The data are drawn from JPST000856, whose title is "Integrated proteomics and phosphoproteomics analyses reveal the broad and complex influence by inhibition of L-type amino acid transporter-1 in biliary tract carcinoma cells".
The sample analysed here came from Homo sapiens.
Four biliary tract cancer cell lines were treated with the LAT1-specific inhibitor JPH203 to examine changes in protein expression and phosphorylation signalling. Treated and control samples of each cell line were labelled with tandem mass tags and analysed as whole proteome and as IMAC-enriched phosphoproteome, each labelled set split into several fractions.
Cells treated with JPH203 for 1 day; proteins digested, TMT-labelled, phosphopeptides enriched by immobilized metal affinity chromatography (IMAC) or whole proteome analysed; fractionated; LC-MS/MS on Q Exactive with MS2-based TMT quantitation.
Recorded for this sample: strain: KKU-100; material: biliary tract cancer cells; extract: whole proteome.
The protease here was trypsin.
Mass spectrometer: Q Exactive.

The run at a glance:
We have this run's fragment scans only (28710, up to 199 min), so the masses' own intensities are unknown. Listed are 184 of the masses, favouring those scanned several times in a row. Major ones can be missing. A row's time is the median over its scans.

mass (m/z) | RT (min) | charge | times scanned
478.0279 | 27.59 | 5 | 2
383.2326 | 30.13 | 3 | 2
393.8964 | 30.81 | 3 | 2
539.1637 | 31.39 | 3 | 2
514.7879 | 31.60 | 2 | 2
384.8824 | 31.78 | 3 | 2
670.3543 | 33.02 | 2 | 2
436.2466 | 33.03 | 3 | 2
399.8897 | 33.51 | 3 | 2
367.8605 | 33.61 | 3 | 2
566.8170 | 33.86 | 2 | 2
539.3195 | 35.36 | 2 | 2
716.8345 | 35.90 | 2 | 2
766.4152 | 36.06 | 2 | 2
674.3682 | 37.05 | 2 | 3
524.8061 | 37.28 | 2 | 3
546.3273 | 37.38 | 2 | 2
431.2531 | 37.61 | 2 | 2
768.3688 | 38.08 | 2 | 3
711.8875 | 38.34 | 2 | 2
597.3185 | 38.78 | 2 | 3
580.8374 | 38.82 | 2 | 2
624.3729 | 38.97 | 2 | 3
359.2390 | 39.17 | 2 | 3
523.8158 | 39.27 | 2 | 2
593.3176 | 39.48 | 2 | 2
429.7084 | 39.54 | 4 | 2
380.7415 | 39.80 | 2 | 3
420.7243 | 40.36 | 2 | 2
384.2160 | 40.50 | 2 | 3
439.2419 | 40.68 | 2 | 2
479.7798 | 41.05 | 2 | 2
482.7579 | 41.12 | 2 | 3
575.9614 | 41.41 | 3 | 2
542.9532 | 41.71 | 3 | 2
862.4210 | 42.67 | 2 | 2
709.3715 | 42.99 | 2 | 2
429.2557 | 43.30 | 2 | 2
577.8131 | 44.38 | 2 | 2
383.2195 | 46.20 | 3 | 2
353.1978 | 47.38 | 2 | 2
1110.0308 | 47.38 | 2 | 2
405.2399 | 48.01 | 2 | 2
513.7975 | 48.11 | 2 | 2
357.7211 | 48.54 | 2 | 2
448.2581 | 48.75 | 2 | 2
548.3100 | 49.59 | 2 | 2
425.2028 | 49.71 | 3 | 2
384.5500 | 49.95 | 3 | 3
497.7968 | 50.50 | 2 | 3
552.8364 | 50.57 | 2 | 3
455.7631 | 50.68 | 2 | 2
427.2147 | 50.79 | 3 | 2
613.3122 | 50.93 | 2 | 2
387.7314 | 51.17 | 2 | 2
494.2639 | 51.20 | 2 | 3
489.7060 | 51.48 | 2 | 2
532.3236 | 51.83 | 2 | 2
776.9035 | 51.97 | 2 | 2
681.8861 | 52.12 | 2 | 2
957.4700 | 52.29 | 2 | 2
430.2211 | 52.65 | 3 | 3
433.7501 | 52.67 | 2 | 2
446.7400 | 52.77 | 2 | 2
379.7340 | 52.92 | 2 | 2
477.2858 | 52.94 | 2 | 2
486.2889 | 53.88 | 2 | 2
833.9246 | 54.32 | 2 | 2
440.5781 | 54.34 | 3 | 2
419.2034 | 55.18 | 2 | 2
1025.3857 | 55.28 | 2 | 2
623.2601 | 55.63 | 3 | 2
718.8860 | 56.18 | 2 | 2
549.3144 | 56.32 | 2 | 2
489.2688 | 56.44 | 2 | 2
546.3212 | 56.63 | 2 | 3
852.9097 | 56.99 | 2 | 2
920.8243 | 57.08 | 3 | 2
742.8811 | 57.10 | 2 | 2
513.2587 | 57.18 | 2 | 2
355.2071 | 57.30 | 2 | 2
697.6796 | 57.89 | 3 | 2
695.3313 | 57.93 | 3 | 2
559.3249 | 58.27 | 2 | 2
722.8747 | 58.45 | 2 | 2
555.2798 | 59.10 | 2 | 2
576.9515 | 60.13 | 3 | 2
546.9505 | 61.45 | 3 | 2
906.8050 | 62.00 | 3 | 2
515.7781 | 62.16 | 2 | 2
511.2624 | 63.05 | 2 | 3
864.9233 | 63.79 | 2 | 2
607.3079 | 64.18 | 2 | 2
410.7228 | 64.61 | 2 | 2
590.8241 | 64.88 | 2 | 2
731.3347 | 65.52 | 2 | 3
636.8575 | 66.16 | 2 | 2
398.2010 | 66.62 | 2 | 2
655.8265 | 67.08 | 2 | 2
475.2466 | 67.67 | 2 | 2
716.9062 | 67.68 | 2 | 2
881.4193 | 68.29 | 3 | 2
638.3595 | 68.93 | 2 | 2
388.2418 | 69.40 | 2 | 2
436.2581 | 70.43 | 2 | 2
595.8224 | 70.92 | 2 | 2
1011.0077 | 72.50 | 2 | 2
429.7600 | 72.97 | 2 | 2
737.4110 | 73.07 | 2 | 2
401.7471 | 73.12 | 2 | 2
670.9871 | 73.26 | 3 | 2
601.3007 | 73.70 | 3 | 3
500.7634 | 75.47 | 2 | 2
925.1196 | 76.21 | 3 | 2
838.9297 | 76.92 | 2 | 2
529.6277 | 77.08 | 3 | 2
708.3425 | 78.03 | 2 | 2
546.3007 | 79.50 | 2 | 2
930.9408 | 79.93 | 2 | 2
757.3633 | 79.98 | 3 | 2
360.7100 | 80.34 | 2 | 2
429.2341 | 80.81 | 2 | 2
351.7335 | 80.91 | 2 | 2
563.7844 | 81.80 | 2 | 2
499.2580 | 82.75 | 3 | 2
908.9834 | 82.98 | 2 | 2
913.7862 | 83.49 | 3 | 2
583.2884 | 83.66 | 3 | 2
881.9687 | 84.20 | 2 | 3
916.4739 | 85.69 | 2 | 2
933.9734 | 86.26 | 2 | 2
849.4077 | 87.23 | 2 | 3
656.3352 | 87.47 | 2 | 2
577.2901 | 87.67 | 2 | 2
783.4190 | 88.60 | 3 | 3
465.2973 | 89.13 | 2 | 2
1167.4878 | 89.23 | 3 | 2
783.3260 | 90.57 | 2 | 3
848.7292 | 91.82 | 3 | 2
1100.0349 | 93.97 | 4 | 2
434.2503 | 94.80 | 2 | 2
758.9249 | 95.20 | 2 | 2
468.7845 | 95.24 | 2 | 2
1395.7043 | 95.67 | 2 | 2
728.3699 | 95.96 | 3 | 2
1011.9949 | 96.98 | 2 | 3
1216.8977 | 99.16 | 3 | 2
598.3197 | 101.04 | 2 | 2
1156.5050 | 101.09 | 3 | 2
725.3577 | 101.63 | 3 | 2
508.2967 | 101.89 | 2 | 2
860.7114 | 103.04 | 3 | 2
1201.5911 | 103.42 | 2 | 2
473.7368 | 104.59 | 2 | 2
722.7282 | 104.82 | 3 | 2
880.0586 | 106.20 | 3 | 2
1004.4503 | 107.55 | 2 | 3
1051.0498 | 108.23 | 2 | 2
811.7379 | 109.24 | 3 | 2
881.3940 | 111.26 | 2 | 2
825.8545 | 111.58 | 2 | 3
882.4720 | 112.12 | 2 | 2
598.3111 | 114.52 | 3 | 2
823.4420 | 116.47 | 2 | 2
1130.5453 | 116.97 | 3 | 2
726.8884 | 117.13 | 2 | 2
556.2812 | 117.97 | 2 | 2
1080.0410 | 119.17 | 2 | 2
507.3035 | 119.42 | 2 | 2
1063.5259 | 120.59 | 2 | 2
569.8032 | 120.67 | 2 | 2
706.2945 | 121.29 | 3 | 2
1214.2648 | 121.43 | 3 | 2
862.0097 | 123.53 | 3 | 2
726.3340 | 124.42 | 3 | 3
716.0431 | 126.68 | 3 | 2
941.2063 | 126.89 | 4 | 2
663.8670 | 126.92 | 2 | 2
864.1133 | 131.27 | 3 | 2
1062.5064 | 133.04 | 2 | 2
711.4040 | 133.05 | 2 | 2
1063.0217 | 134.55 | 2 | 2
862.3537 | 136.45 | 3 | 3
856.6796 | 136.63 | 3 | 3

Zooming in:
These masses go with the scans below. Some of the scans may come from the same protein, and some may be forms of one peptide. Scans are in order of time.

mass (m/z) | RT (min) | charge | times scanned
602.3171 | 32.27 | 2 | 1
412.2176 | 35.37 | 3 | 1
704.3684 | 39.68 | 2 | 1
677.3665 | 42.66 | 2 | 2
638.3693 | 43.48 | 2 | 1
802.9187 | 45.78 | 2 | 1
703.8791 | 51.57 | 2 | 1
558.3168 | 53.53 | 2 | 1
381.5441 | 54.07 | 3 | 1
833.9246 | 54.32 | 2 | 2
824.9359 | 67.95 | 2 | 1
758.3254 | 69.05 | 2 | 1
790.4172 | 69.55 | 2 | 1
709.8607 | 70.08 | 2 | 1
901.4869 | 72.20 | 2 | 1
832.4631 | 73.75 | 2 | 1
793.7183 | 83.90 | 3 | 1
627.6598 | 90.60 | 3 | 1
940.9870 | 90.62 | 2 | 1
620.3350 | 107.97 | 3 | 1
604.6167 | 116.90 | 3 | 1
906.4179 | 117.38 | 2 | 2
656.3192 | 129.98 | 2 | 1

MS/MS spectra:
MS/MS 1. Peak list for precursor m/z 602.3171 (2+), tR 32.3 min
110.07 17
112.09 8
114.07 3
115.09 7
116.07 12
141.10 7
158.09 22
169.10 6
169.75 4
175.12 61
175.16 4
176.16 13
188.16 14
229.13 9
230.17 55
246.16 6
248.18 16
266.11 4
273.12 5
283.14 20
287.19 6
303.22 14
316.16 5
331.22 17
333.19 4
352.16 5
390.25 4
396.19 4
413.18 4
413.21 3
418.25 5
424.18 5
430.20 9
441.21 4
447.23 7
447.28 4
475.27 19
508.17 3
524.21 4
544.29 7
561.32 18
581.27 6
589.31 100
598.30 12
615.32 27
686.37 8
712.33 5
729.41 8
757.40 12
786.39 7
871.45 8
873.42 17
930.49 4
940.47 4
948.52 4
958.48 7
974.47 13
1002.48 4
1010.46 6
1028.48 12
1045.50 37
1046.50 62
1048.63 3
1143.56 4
Fragment matches: imm R-NH3 = 112.09 | int PA-CO = 141.10 | y1-NH3 = 158.09 | int PA = 169.10 | y1 = 175.12 | y2-NH3 = 229.13 | cleaved tag = 230.17 | y2 = 246.16 | int ANS = 273.12 | int NPA = 283.14 | a1 = 303.22 | y3-NH3 = 316.16 | b1 = 331.22 | y3 = 333.19 | a2 = 390.25 | b2 = 418.25 | y4-NH3 = 430.20 | int PANSA = 441.21 | y4 = 447.23 | a3 = 447.28 | b3 = 475.27 | a4 = 561.32 | b4 = 589.31 | y6-NH3 = 598.30 | y6 = 615.32 | b5 = 686.37 | y7-NH3 = 712.33 | a6 = 729.41 | b6 = 757.40 | y8 = 786.39 | b7 = 871.45 | y9 = 873.42 | b8-H2O = 940.47 | b8 = 958.48
Proposed sequence: (tmt)-TSGNPANSAR (confident)
Protein: CLIP-associating protein 2 (CLASP2, O75122)

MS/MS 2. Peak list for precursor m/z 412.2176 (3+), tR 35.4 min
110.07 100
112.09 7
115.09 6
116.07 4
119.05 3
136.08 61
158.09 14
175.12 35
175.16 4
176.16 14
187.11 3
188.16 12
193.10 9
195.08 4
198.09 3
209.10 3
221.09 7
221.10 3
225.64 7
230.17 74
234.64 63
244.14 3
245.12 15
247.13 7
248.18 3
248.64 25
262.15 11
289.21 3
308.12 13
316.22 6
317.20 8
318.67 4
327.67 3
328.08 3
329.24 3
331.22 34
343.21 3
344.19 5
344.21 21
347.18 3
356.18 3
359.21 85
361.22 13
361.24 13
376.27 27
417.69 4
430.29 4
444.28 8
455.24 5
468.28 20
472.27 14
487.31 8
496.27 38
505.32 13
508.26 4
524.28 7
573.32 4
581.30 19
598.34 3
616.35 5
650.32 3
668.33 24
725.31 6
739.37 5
Fragment matches: imm H = 110.07 | imm R-NH3 = 112.09 | imm Y = 136.08 | y1-NH3 = 158.09 | y1 = 175.12 | int VS = 187.11 | int GY-CO = 193.10 | int HA = 209.10 | int GY = 221.09 | cleaved tag = 230.17 | y2-H2O = 244.14 | y2-NH3 = 245.12 | b2++ = 248.64 | y2 = 262.15 | int SGY = 308.12 | b4-H2O++ = 318.67 | b4++ = 327.67 | a1 = 331.22 | y3-H2O = 343.21 | y3-NH3 = 344.19 | b5-H2O++ = 347.18 | b5++ = 356.18 | b1 = 359.21 | y3 = 361.22 | a2 = 468.28 | b2 = 496.27 | y4 = 524.28 | y5 = 581.30 | y6-H2O = 650.32 | y6 = 668.33 | y7 = 739.37
Proposed sequence: (tmt)-EHASGYVSR (confident)
Protein: RWD domain-containing protein 2B (RWDD2B, P57060)

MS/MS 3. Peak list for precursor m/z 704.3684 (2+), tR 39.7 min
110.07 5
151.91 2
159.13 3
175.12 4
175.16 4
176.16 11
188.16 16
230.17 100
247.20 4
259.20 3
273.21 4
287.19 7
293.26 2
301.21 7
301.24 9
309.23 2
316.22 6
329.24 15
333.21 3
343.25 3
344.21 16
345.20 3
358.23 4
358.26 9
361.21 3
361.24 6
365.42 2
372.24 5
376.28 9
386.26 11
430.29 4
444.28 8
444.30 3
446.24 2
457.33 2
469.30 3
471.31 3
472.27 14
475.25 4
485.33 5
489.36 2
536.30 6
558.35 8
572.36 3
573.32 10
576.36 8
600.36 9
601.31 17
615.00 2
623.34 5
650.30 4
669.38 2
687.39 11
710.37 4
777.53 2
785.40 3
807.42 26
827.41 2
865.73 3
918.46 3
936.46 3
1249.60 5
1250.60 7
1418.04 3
Fragment matches: cleaved tag = 230.17 | a1 = 316.22 | b1 = 344.21 | y1-H2O = 358.26 | y1 = 376.28 | a2 = 444.28 | b2 = 472.27 | y2 = 536.30 | a3 = 573.32 | b3 = 601.31 | y3 = 623.34 | y4 = 710.37 | b5 = 785.40 | y5 = 807.42 | y6-H2O = 918.46 | y6 = 936.46
Proposed sequence: (tmt)-NQEPSSC(cam)K(tmt) (confident)
Protein: PSME3-interacting protein (PSME3IP1, Q9GZU8)

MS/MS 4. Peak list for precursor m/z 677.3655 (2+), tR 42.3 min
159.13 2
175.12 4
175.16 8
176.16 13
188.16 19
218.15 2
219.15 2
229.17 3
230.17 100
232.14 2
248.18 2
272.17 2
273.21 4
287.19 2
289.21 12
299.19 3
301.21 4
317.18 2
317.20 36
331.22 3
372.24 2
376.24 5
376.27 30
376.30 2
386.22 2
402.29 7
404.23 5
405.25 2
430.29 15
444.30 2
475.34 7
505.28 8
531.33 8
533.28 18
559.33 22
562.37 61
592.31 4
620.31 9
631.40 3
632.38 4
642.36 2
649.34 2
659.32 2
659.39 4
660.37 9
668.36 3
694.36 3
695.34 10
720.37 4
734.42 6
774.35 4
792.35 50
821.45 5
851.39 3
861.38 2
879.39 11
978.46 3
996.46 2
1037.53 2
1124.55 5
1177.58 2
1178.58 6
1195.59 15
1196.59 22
Fragment matches: cleaved tag = 230.17 | a1 = 289.21 | b1 = 317.20 | a2 = 376.24 | y1 = 376.27 | b2-H2O = 386.22 | b2 = 404.23 | y2 = 475.34 | a3 = 505.28 | b3 = 533.28 | y3 = 562.37 | a4 = 592.31 | b4 = 620.31 | b5-H2O = 659.32 | y4-H2O = 659.39 | y4-NH3 = 660.37 | precursor-H2O++ = 668.36 | y5 = 734.42 | b6-H2O = 774.35 | b6 = 792.35 | y6 = 821.45 | a7 = 851.39 | b7-H2O = 861.38 | b7 = 879.39 | b8 = 978.46 | y8 = 1037.53
Proposed sequence: (tmt)-SSESGN(deam)SVK(tmt) (confident)
Protein: PSME3-interacting protein (PSME3IP1, Q9GZU8)

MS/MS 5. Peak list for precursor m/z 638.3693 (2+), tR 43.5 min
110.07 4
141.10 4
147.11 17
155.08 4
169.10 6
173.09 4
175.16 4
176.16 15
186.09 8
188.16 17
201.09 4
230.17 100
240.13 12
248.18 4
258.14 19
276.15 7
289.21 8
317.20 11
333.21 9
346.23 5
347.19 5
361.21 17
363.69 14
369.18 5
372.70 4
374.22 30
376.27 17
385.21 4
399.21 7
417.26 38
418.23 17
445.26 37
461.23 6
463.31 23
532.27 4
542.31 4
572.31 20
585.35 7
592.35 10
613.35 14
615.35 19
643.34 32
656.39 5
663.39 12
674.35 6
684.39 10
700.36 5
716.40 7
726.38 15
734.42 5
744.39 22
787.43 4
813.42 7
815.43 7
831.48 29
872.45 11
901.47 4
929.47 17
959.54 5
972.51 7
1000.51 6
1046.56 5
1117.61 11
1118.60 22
Fragment matches: cleaved tag = 230.17 | int APA = 240.13 | a1 = 289.21 | b1 = 317.20 | a2 = 346.23 | int PAAE = 369.18 | b2 = 374.22 | y1 = 376.27 | a3 = 417.26 | b3 = 445.26 | y2 = 463.31 | b4 = 542.31 | a5 = 585.35 | y3 = 592.35 | b5 = 613.35 | a6 = 656.39 | y4 = 663.39 | b6 = 684.39 | y5 = 734.42 | b7 = 813.42 | y6 = 831.48 | y8 = 959.54
Proposed sequence: (tmt)-SGAPAAESK(tmt) (confident)
Protein: 14 kDa phosphohistidine phosphatase (PHPT1, Q9NRX4)

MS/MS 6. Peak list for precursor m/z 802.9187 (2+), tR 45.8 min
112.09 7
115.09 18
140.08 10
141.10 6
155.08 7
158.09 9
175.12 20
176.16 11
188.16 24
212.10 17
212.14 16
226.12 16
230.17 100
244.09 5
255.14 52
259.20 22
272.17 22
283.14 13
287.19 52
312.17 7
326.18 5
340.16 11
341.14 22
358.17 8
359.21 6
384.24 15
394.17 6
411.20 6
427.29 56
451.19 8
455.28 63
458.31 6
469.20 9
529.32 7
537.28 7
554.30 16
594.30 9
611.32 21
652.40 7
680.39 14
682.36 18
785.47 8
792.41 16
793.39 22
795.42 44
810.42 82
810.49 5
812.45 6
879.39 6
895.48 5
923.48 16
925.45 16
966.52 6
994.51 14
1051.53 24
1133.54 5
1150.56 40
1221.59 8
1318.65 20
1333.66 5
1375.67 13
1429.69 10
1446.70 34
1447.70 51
Fragment matches: imm R-NH3 = 112.09 | int GP = 155.08 | y1-NH3 = 158.09 | y1 = 175.12 | int GPG = 212.10 | int PQ = 226.12 | cleaved tag = 230.17 | int QD = 244.09 | y2-NH3 = 255.14 | a1 = 259.20 | y2 = 272.17 | int AGPG = 283.14 | b1 = 287.19 | y3-NH3 = 326.18 | int PQD = 341.14 | b2 = 384.24 | a3 = 427.29 | b3 = 455.28 | int PQDQ = 469.20 | y6-NH3 = 537.28 | y6 = 554.30 | y7-NH3 = 594.30 | y7 = 611.32 | a5 = 652.40 | b5 = 680.39 | y8 = 682.36 | y9-NH3 = 793.39 | b6 = 795.42 | y9 = 810.42 | a7 = 895.48 | b7 = 923.48 | y10 = 925.45 | a8 = 966.52 | b8 = 994.51 | b9 = 1051.53 | y12-NH3 = 1133.54 | y12 = 1150.56 | y13 = 1221.59 | y14 = 1318.65 | b13 = 1333.66
Proposed sequence: (tmt)-GPAPQDQAGPGGAPR (confident)
Protein: Putative lipid scramblase CLPTM1 (CLPTM1, O96005)

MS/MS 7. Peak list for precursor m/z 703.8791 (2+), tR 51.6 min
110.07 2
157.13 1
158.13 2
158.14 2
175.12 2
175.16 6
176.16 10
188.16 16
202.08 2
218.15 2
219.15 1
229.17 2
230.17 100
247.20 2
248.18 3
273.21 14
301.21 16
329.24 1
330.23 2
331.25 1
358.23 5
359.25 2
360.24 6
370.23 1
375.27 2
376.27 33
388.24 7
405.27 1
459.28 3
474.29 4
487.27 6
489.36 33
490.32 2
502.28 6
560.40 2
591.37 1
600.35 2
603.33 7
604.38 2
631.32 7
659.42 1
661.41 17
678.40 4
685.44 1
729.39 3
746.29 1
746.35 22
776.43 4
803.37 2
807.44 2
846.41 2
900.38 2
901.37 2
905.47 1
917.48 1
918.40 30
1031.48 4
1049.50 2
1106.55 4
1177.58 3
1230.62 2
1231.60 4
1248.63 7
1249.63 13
Fragment matches: int SN = 202.08 | cleaved tag = 230.17 | a1 = 273.21 | b1 = 301.21 | y1-NH3 = 359.25 | a2 = 360.24 | b2-H2O = 370.23 | y1 = 376.27 | b2 = 388.24 | a3 = 474.29 | y2 = 489.36 | b3 = 502.28 | a4 = 603.33 | y3 = 604.38 | b4 = 631.32 | y4 = 661.41 | b5 = 746.35 | y5 = 776.43 | b6 = 803.37 | b7-H2O = 900.38 | b7-NH3 = 901.37 | y6 = 905.47 | b7 = 918.40 | b8 = 1031.48 | y8 = 1106.55
Proposed sequence: (tmt)-ASNEDGDIK(tmt) (confident)
Protein: SUMO-activating enzyme subunit 2 (UBA2, Q9UBT2)

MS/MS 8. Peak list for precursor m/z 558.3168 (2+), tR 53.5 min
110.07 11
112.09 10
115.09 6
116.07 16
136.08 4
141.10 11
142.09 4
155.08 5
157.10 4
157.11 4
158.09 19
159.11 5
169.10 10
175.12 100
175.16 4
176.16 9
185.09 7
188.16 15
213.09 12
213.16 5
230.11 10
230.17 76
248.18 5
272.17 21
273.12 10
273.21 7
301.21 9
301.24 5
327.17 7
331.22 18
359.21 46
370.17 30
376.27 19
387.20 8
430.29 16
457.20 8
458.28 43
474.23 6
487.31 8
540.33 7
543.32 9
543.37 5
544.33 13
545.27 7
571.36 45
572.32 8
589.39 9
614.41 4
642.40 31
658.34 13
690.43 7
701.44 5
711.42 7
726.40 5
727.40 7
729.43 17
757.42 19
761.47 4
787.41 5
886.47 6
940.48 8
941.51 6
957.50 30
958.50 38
Fragment matches: imm R-NH3 = 112.09 | int SP-CO = 157.10 | y1-H2O = 157.11 | y1-NH3 = 158.09 | y1 = 175.12 | int SP = 185.09 | int PD = 213.09 | int VL = 213.16 | cleaved tag = 230.17 | y2-NH3 = 273.12 | a1 = 331.22 | b1 = 359.21 | y3-NH3 = 370.17 | y3 = 387.20 | a2 = 430.29 | y4-NH3 = 457.20 | b2 = 458.28 | y4 = 474.23 | a3 = 543.37 | y5 = 545.27 | b3 = 571.36 | a4 = 614.41 | b4 = 642.40 | a5 = 701.44 | b5-H2O = 711.42 | b5 = 729.43 | y7 = 757.42 | b7 = 941.51
Proposed sequence: (tmt)-EVLASPDR (confident)
Protein: 182 kDa tankyrase-1-binding protein (TNKS1BP1, Q9C0C2)

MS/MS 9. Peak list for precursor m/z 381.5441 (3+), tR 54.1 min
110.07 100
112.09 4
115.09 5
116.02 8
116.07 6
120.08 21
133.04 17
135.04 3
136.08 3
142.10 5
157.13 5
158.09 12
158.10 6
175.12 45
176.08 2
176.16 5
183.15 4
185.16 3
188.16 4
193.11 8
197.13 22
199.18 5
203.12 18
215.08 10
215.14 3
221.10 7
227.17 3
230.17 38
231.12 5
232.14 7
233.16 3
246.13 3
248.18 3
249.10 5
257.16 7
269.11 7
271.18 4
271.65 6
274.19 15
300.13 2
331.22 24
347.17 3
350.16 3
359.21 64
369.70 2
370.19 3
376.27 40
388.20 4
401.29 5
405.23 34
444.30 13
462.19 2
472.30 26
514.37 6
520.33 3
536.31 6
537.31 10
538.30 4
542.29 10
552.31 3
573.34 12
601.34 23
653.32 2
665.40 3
Fragment matches: imm H = 110.07 | imm R-NH3 = 112.09 | y1-NH3 = 158.09 | y1 = 175.12 | int MV-CO = 203.12 | cleaved tag = 230.17 | int MV = 231.12 | y2-NH3 = 257.16 | int HM = 269.11 | y4++ = 271.65 | y2 = 274.19 | a1 = 331.22 | b1 = 359.21 | b4++ = 369.70 | y3-NH3 = 388.20 | y3 = 405.23 | a2 = 444.30 | b2 = 472.30 | y4 = 542.29 | a3 = 573.34 | b3 = 601.34 | y5-H2O = 653.32
Proposed sequence: (tmt)-ELEHMVR (confident)
Protein: D-aminoacyl-tRNA deacylase 1 (DTD1, Q8TEA8)

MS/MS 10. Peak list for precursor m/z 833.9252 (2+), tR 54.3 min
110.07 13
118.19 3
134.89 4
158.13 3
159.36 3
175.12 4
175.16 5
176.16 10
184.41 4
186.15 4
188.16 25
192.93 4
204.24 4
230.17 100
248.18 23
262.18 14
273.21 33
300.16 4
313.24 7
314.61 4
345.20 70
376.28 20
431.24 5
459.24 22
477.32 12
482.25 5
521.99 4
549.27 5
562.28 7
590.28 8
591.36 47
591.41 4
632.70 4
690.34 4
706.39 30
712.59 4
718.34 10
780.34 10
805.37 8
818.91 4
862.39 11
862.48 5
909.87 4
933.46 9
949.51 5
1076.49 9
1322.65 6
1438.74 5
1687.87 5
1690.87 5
Fragment matches: cleaved tag = 230.17 | b1 = 345.20 | y1 = 376.28 | a2 = 431.24 | b2 = 459.24 | y2 = 477.32 | a3 = 562.28 | b3 = 590.28 | y3 = 591.36 | a4 = 690.34 | y4 = 706.39 | b4 = 718.34 | b5 = 805.37 | b6 = 862.39 | y6 = 862.48 | y7 = 949.51 | b8 = 1076.49 | y10 = 1322.65
Proposed sequence: (tmt)-N(deam)NMQSGVN(deam)NTK(tmt) (confident)
Protein: NADH dehydrogenase [ubiquinone] iron-sulfur protein 4, mitochondrial (NDUFS4, O43181)

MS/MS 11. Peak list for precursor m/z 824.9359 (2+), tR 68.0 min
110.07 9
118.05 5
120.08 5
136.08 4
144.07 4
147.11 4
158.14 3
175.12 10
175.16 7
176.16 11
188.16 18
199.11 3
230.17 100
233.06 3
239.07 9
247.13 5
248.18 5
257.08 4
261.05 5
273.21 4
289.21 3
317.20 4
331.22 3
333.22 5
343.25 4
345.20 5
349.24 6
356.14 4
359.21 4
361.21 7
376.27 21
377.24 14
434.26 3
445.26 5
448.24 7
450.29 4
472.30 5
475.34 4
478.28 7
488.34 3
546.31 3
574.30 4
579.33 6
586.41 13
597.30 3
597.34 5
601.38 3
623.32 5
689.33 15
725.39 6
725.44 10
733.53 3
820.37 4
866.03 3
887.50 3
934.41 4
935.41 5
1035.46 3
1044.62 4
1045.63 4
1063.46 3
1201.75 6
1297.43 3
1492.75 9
Fragment matches: cleaved tag = 230.17 | a1 = 289.21 | b1 = 317.20 | y1 = 376.27 | b2 = 445.26 | a3 = 546.31 | b3 = 574.30 | y3 = 586.41 | b4 = 689.33 | b5 = 820.37 | b6 = 934.41 | a7 = 1035.46 | b7 = 1063.46
Proposed sequence: (tmt)-SQEDMNEPLK(tmt) (confident)
Protein: CLIP-associating protein 2 (CLASP2, O75122)

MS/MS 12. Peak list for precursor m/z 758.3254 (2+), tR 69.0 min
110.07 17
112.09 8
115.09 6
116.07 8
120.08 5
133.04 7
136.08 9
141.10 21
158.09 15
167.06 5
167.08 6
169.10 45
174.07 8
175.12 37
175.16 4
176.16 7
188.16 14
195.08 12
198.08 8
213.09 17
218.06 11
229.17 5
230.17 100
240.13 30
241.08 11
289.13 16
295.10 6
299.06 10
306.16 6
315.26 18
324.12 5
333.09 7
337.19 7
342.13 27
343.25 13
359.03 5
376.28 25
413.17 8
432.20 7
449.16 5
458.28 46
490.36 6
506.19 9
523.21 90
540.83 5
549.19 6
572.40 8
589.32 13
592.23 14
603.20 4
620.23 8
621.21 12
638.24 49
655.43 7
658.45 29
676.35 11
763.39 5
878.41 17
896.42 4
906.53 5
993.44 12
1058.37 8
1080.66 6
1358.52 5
Fragment matches: imm R-NH3 = 112.09 | imm C(cam) = 133.04 | y1-NH3 = 158.09 | y1 = 175.12 | cleaved tag = 230.17 | y2-NH3 = 289.13 | y2 = 306.16 | a1 = 315.26 | int N(deam)GC(cam) = 333.09 | b1 = 343.25 | y3-NH3 = 449.16 | b2 = 458.28 | y4-NH3 = 506.19 | y4 = 523.21 | b3 = 589.32 | y5-NH3 = 621.21 | y5 = 638.24 | b4 = 676.35 | b5 = 763.39 | b6 = 878.41 | b7 = 993.44 | y9 = 1058.37
Proposed sequence: (tmt)-IDMSSN(deam)N(deam)GC(cam)MR (confident)
Protein: Bifunctional glutamate/proline--tRNA ligase (EPRS1, P07814)

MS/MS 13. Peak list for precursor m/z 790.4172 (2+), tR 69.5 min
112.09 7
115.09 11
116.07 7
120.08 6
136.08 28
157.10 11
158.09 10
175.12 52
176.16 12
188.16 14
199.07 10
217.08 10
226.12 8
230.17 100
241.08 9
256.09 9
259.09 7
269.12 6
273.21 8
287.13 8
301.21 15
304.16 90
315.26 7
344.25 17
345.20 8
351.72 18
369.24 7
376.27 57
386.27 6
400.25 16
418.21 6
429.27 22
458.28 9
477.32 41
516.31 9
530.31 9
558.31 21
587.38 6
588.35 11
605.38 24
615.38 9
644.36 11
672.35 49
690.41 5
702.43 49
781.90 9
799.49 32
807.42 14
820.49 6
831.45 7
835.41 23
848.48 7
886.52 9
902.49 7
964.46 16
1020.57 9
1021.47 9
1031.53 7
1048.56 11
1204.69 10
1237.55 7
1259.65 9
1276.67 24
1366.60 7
Fragment matches: imm R-NH3 = 112.09 | imm F = 120.08 | y1-NH3 = 158.09 | y1 = 175.12 | cleaved tag = 230.17 | y2-NH3 = 287.13 | y2 = 304.16 | b1 = 386.27 | b2-NH3 = 516.31 | b3-NH3 = 615.38 | precursor-NH3++ = 781.90 | a5 = 820.49 | b5-NH3 = 831.45 | b5 = 848.48 | b6-NH3 = 902.49 | a7 = 1020.57 | b7-NH3 = 1031.53 | b7 = 1048.56 | b9-NH3 = 1259.65 | b9 = 1276.67
Proposed sequence: (tmt)-RFVSEAELDER (confident)
Protein: PSME3-interacting protein (PSME3IP1, Q9GZU8)

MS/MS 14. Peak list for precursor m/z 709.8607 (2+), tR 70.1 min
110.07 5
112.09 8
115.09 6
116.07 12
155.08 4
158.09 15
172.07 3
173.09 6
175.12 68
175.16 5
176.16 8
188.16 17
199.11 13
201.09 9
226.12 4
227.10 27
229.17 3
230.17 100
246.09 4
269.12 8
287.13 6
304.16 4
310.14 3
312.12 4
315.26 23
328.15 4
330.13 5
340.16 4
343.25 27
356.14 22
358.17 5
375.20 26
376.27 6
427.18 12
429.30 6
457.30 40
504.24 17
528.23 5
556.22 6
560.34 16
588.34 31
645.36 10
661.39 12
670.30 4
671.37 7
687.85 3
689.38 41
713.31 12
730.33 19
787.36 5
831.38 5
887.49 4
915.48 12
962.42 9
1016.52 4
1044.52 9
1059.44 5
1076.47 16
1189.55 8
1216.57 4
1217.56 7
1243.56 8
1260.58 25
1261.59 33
Fragment matches: imm R-NH3 = 112.09 | y1-NH3 = 158.09 | int EA-CO = 173.09 | y1 = 175.12 | int TP = 199.11 | int EA = 201.09 | int PE = 227.10 | cleaved tag = 230.17 | int NM = 246.09 | y2-NH3 = 287.13 | y2 = 304.16 | int TPE-H2O = 310.14 | int EEA-H2O = 312.12 | a1 = 315.26 | int TPE = 328.15 | int EEA = 330.13 | b1 = 343.25 | int PEE = 356.14 | y3-NH3 = 358.17 | y3 = 375.20 | int PEEA = 427.18 | a2 = 429.30 | b2 = 457.30 | y4 = 504.24 | int PEEAE = 556.22 | a3 = 560.34 | b3 = 588.34 | a4 = 661.39 | b4-H2O = 671.37 | b4 = 689.38 | y6-NH3 = 713.31 | y6 = 730.33 | y7 = 831.38 | a6 = 887.49 | b6 = 915.48 | y8 = 962.42 | a7 = 1016.52 | b7 = 1044.52 | y9-NH3 = 1059.44 | y9 = 1076.47
Proposed sequence: (tmt)-LNMTPEEAER (confident)
Protein: Eukaryotic translation initiation factor 3 subunit E (EIF3E, P60228)

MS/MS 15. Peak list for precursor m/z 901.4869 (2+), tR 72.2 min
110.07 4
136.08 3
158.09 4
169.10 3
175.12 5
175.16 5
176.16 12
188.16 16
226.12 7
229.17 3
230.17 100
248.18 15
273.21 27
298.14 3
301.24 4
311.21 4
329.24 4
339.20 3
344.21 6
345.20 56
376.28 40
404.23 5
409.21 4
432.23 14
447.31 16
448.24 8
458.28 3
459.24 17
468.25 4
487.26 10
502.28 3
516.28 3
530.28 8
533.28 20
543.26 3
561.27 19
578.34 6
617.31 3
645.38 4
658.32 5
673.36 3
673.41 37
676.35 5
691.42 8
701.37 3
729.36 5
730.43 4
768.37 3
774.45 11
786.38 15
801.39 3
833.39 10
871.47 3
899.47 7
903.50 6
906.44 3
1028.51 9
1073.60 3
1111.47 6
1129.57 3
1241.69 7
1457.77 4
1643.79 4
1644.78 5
Fragment matches: int PA = 169.10 | int PAG = 226.12 | cleaved tag = 230.17 | int EPA = 298.14 | int PAGL = 339.20 | b1 = 345.20 | y1 = 376.28 | a2 = 404.23 | b2 = 432.23 | y2 = 447.31 | int PAGLE = 468.25 | a3 = 533.28 | b3-H2O = 543.26 | b3 = 561.27 | b4 = 658.32 | y4 = 673.41 | a5 = 701.37 | b5 = 729.36 | b6-H2O = 768.37 | y5 = 774.45 | b6 = 786.38 | a7 = 871.47 | b7 = 899.47 | y6 = 903.50 | b8 = 1028.51 | y8 = 1073.60 | b9 = 1129.57 | y10 = 1241.69 | y12 = 1457.77
Proposed sequence: (tmt)-N(deam)SEPAGLETPEAK(tmt) (confident)
Protein: Bifunctional glutamate/proline--tRNA ligase (EPRS1, P07814)

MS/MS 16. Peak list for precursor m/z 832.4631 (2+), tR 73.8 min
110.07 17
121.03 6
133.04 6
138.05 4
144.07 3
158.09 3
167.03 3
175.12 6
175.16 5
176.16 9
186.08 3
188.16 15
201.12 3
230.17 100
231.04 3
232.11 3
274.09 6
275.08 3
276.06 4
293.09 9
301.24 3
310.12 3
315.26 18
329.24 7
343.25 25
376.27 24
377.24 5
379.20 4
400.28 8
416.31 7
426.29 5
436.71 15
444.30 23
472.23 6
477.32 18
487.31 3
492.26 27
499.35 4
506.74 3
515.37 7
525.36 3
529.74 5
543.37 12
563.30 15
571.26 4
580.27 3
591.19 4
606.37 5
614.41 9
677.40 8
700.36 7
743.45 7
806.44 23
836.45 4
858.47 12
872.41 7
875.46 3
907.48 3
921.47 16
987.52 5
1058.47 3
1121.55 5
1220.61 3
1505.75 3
Fragment matches: cleaved tag = 230.17 | a1 = 315.26 | b1 = 343.25 | y1 = 376.27 | a2 = 416.31 | b2-H2O = 426.29 | b2 = 444.30 | y2 = 477.32 | a3 = 515.37 | b3-H2O = 525.36 | b3 = 543.37 | y3 = 606.37 | b4 = 614.41 | y4 = 677.40 | b5 = 743.45 | y5 = 806.44 | b6 = 858.47 | y6 = 921.47 | b7 = 987.52 | y8 = 1121.55 | y9 = 1220.61
Proposed sequence: (tmt)-LTVAEN(deam)EAETK(tmt) (confident)
Protein: Bifunctional glutamate/proline--tRNA ligase (EPRS1, P07814)

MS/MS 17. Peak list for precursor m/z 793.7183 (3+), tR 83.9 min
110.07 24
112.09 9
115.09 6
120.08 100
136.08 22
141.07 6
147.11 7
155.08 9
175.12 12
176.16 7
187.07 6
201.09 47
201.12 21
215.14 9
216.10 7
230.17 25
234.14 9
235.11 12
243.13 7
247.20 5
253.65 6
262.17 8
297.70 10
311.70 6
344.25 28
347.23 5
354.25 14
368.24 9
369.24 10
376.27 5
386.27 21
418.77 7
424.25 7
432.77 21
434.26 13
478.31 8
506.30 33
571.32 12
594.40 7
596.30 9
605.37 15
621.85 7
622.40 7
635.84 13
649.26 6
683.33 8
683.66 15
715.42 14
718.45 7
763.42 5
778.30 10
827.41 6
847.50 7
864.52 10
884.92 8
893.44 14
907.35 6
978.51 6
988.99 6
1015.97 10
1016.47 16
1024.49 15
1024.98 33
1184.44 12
Fragment matches: imm H = 110.07 | imm R-NH3 = 112.09 | imm F = 120.08 | imm Y = 136.08 | y2-H2O = 201.09 | int LE-CO = 215.14 | cleaved tag = 230.17 | int LE = 243.13 | b2-NH3++ = 253.65 | b2++ = 262.17 | b3++ = 311.70 | b4++ = 368.24 | b1 = 386.27 | b5-NH3++ = 424.25 | b5++ = 432.77 | b2-NH3 = 506.30 | b7++ = 571.32 | a3 = 594.40 | b3-NH3 = 605.37 | b3 = 622.40 | b8++ = 635.84 | b4-NH3 = 718.45 | b11-NH3++ = 827.41 | b5-NH3 = 847.50 | b5 = 864.52 | b12-NH3++ = 884.92 | b12++ = 893.44 | b14-NH3++ = 1015.97 | b14-NH3++ 13C = 1016.47 | b14++ = 1024.49 | b14++ 13C = 1024.98
Proposed sequence: (tmt)-RHVLEYNEERDDFDLEA (confident)
Protein: U3 small nucleolar ribonucleoprotein protein IMP3 (IMP3, Q9NV31)

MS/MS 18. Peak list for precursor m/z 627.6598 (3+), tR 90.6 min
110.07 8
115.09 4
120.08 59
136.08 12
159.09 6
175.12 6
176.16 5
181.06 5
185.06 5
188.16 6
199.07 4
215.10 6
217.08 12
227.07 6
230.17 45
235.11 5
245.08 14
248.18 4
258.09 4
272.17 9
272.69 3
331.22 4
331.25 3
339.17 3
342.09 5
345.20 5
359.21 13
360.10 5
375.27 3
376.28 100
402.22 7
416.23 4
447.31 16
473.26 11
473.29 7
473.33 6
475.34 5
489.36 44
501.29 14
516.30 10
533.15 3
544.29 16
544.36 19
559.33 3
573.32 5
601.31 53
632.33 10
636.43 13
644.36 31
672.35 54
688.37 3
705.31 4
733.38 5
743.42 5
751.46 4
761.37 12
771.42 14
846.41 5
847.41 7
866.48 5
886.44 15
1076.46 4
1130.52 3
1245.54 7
Fragment matches: imm F = 120.08 | int VD = 215.10 | int DE-CO = 217.08 | int DE-H2O = 227.07 | cleaved tag = 230.17 | int DE = 245.08 | a1 = 331.22 | int DED-H2O = 342.09 | b1 = 359.21 | int DED = 360.10 | y1 = 376.28 | b2 = 416.23 | b3 = 473.26 | y2 = 489.36 | a4 = 516.30 | b4 = 544.29 | a5 = 573.32 | b5 = 601.31 | y3 = 636.43 | a6 = 644.36 | b6 = 672.35 | y12++ = 733.38 | a7 = 743.42 | y4 = 751.46 | b7 = 771.42 | y5 = 866.48 | b8 = 886.44 | b10 = 1130.52 | b11 = 1245.54
Proposed sequence: (tmt)-EGGAGAVDEDDFIK(tmt) (confident)
Protein: CLIP-associating protein 2 (CLASP2, O75122)

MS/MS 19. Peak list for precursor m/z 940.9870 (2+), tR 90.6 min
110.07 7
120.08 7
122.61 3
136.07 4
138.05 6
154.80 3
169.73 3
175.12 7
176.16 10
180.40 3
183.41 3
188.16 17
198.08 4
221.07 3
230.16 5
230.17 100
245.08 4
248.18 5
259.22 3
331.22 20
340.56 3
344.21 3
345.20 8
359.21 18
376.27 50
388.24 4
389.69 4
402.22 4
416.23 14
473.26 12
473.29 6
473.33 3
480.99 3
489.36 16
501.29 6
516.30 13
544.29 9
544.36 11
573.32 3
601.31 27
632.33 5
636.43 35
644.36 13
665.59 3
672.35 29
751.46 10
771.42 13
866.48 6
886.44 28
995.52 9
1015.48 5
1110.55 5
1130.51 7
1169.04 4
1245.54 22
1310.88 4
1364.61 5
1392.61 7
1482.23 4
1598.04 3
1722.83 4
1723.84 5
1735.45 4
Same neutral mass as scan 18, at another charge and at about the same time. The peaks in common include that scan's b8, b10, b11, y1, y2, y3, y4 and y5.
Fragment matches: imm F = 120.08 | cleaved tag = 230.17 | int DE = 245.08 | a1 = 331.22 | b1 = 359.21 | y1 = 376.27 | a2 = 388.24 | b2 = 416.23 | b3 = 473.26 | y2 = 489.36 | a4 = 516.30 | b4 = 544.29 | a5 = 573.32 | b5 = 601.31 | y3 = 636.43 | a6 = 644.36 | b6 = 672.35 | y4 = 751.46 | b7 = 771.42 | y5 = 866.48 | b8 = 886.44 | y6 = 995.52 | b9 = 1015.48 | y7 = 1110.55 | b10 = 1130.51 | b11 = 1245.54 | a12 = 1364.61 | b12 = 1392.61
Proposed sequence: (tmt)-EGGAGAVDEDDFIK(tmt) (confident)
Protein: CLIP-associating protein 2 (CLASP2, O75122)

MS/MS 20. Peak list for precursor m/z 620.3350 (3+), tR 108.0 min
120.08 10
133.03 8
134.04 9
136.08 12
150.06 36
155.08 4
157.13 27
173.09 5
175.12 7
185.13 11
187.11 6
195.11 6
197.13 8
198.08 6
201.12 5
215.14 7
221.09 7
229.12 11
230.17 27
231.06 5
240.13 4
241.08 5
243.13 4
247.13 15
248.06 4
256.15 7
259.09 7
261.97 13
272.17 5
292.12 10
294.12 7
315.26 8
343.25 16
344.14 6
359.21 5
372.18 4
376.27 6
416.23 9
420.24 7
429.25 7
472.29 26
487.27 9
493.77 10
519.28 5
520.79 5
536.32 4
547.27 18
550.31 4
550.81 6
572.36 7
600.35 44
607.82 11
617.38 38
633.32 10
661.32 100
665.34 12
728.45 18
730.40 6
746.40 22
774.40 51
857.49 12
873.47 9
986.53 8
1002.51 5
Fragment matches: y1 = 134.04 | a2 = 215.14 | y2-H2O = 229.12 | cleaved tag = 230.17 | b2 = 243.13 | y2 = 247.13 | b5-H2O++ = 420.24 | b5++ = 429.25 | b6++ = 493.77 | b7++ = 550.31 | b8++ = 607.82 | b9++ = 665.34 | b4 = 728.45 | b5 = 857.49 | b6 = 986.53
Proposed sequence: IEQK(tmt)EELDDVIALD (confident)
Protein: SUMO-activating enzyme subunit 2 (UBA2, Q9UBT2)

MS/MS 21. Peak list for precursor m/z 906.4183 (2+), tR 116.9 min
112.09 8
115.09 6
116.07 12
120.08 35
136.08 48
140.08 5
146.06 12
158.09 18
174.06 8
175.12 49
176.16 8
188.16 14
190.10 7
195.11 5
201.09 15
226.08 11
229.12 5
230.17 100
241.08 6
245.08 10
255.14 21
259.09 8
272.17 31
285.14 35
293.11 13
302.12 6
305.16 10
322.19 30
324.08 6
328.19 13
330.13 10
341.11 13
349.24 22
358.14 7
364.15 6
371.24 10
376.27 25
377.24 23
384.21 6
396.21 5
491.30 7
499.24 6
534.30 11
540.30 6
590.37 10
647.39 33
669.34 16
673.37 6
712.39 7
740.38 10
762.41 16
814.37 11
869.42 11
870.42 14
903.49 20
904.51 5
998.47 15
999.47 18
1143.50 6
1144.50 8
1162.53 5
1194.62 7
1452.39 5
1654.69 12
Fragment matches: imm R-NH3 = 112.09 | imm F = 120.08 | imm Y = 136.08 | y1-NH3 = 158.09 | y1 = 175.12 | cleaved tag = 230.17 | y2-NH3 = 305.16 | y2 = 322.19 | int EAE = 330.13 | a1 = 349.24 | int YEA = 364.15 | b1 = 377.24 | b2 = 540.30 | b3 = 669.34 | a4 = 712.39 | b4 = 740.38 | y6 = 814.37 | b5 = 869.42 | b6 = 998.47 | b6 13C = 999.47 | y9 = 1143.50 | y9 13C = 1144.50
Proposed sequence: (tmt)-FYEAEEYAEEFR (confident)
Protein: HLA class I histocompatibility antigen, alpha chain F (HLA-F, P30511)

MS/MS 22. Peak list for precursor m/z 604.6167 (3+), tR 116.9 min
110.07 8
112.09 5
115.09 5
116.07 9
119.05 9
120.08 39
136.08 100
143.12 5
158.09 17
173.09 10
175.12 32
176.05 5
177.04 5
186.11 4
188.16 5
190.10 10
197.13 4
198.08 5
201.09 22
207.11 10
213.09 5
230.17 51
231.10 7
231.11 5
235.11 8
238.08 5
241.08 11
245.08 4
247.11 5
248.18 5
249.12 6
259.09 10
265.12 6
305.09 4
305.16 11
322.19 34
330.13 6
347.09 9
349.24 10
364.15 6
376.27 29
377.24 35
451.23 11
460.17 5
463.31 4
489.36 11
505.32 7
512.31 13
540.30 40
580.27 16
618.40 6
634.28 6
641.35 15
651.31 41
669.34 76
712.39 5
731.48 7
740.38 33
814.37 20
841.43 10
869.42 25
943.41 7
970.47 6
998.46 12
Same neutral mass as scan 21, in a different charge state and at about the same time. The peaks in common include scan 21's b2, b3, b4, b5, b6, y1, y2 and y6.
Fragment matches: imm R-NH3 = 112.09 | imm F = 120.08 | imm Y = 136.08 | y1-NH3 = 158.09 | int EA-CO = 173.09 | y1 = 175.12 | int EA = 201.09 | int YA-CO = 207.11 | cleaved tag = 230.17 | int EE-CO = 231.10 | int YA = 235.11 | int EE-H2O = 241.08 | int EE = 259.09 | y2-NH3 = 305.16 | y2 = 322.19 | int EAE = 330.13 | a1 = 349.24 | int YEA = 364.15 | b1 = 377.24 | y3 = 451.23 | a2 = 512.31 | b2 = 540.30 | y4 = 580.27 | y5-NH3 = 634.28 | a3 = 641.35 | y5 = 651.31 | b3 = 669.34 | a4 = 712.39 | b4 = 740.38 | y6 = 814.37 | a5 = 841.43 | b5 = 869.42 | y7 = 943.41 | a6 = 970.47 | b6 = 998.46
Proposed sequence: (tmt)-FYEAEEYAEEFR (confident)
Protein: HLA class I histocompatibility antigen, alpha chain F (HLA-F, P30511)

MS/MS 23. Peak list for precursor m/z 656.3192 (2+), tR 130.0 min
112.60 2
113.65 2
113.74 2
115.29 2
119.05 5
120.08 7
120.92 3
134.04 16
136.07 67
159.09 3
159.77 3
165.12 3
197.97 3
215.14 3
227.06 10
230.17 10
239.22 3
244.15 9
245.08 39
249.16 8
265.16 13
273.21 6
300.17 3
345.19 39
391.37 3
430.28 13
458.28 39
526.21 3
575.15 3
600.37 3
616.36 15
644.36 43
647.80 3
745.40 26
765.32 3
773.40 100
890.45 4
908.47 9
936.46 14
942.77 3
Fragment matches: y1 = 134.04 | imm Y = 136.07 | imm W = 159.09 | cleaved tag = 230.17 | y2-H2O = 245.08 | int LW = 300.17 | b1 = 345.19 | a2 = 430.28 | b2 = 458.28 | a3 = 616.36 | b3 = 644.36 | precursor-NH3++ = 647.80 | a4 = 745.40 | b4 = 773.40 | a5 = 908.47 | b5 = 936.46
Proposed sequence: (tmt)-DLWEYIED (confident)
Protein: E3 ubiquitin-protein ligase ARIH1 (ARIH1, Q9Y4X5)

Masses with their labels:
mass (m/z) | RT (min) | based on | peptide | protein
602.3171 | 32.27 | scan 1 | (tmt)-TSGNPANSAR | CLASP2
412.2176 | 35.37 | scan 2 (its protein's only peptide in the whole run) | (tmt)-EHASGYVSR | RWDD2B (rests on one peptide)
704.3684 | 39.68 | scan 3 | (tmt)-NQEPSSC(cam)K(tmt) | PSME3IP1
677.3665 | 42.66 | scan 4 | (tmt)-SSESGN(deam)SVK(tmt) | PSME3IP1
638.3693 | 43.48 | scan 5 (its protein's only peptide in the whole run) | (tmt)-SGAPAAESK(tmt) | PHPT1 (rests on one peptide)
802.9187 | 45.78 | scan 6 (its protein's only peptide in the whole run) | (tmt)-GPAPQDQAGPGGAPR | CLPTM1 (rests on one peptide)
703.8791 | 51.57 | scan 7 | (tmt)-ASNEDGDIK(tmt) | UBA2
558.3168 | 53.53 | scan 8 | (tmt)-EVLASPDR | TNKS1BP1
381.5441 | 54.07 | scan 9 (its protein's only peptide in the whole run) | (tmt)-ELEHMVR | DTD1 (rests on one peptide)
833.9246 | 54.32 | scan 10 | (tmt)-N(deam)NMQSGVN(deam)NTK(tmt) | NDUFS4
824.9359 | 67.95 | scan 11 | (tmt)-SQEDMNEPLK(tmt) | CLASP2
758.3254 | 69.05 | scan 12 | (tmt)-IDMSSN(deam)N(deam)GC(cam)MR | EPRS1
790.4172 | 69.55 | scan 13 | (tmt)-RFVSEAELDER | PSME3IP1
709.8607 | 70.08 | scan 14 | (tmt)-LNMTPEEAER | EIF3E
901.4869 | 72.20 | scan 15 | (tmt)-N(deam)SEPAGLETPEAK(tmt) | EPRS1
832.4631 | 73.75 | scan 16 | (tmt)-LTVAEN(deam)EAETK(tmt) | EPRS1
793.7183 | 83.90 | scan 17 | (tmt)-RHVLEYNEERDDFDLEA | IMP3
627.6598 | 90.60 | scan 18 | (tmt)-EGGAGAVDEDDFIK(tmt) | CLASP2
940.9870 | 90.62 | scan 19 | (tmt)-EGGAGAVDEDDFIK(tmt) | CLASP2
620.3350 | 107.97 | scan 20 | IEQK(tmt)EELDDVIALD | UBA2
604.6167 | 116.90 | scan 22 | (tmt)-FYEAEEYAEEFR | HLA-F
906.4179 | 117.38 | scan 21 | (tmt)-FYEAEEYAEEFR | HLA-F
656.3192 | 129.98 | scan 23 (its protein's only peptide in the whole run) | (tmt)-DLWEYIED | ARIH1 (rests on one peptide)

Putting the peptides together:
- Scans 1, 11, 18 and 19: 3 peptides of CLIP-associating protein 2 (CLASP2, O75122). These scans cover residues 34-43, 59-72 and 955-964 of its 1294 residues.
- Scans 3, 4 and 13: 3 peptides of PSME3-interacting protein (PSME3IP1, Q9GZU8). These scans cover residues 14-24, 161-169 and 181-188 of its 254 residues.
- Scans 7 and 20: 2 peptides of SUMO-activating enzyme subunit 2 (UBA2, Q9UBT2). These scans cover residues 228-236 and 627-640 of its 640 residues.
- Scans 12, 15 and 16: 3 peptides of Bifunctional glutamate/proline--tRNA ligase (EPRS1, P07814). These scans cover residues 342-352, 890-902 and 1390-1400 of its 1512 residues.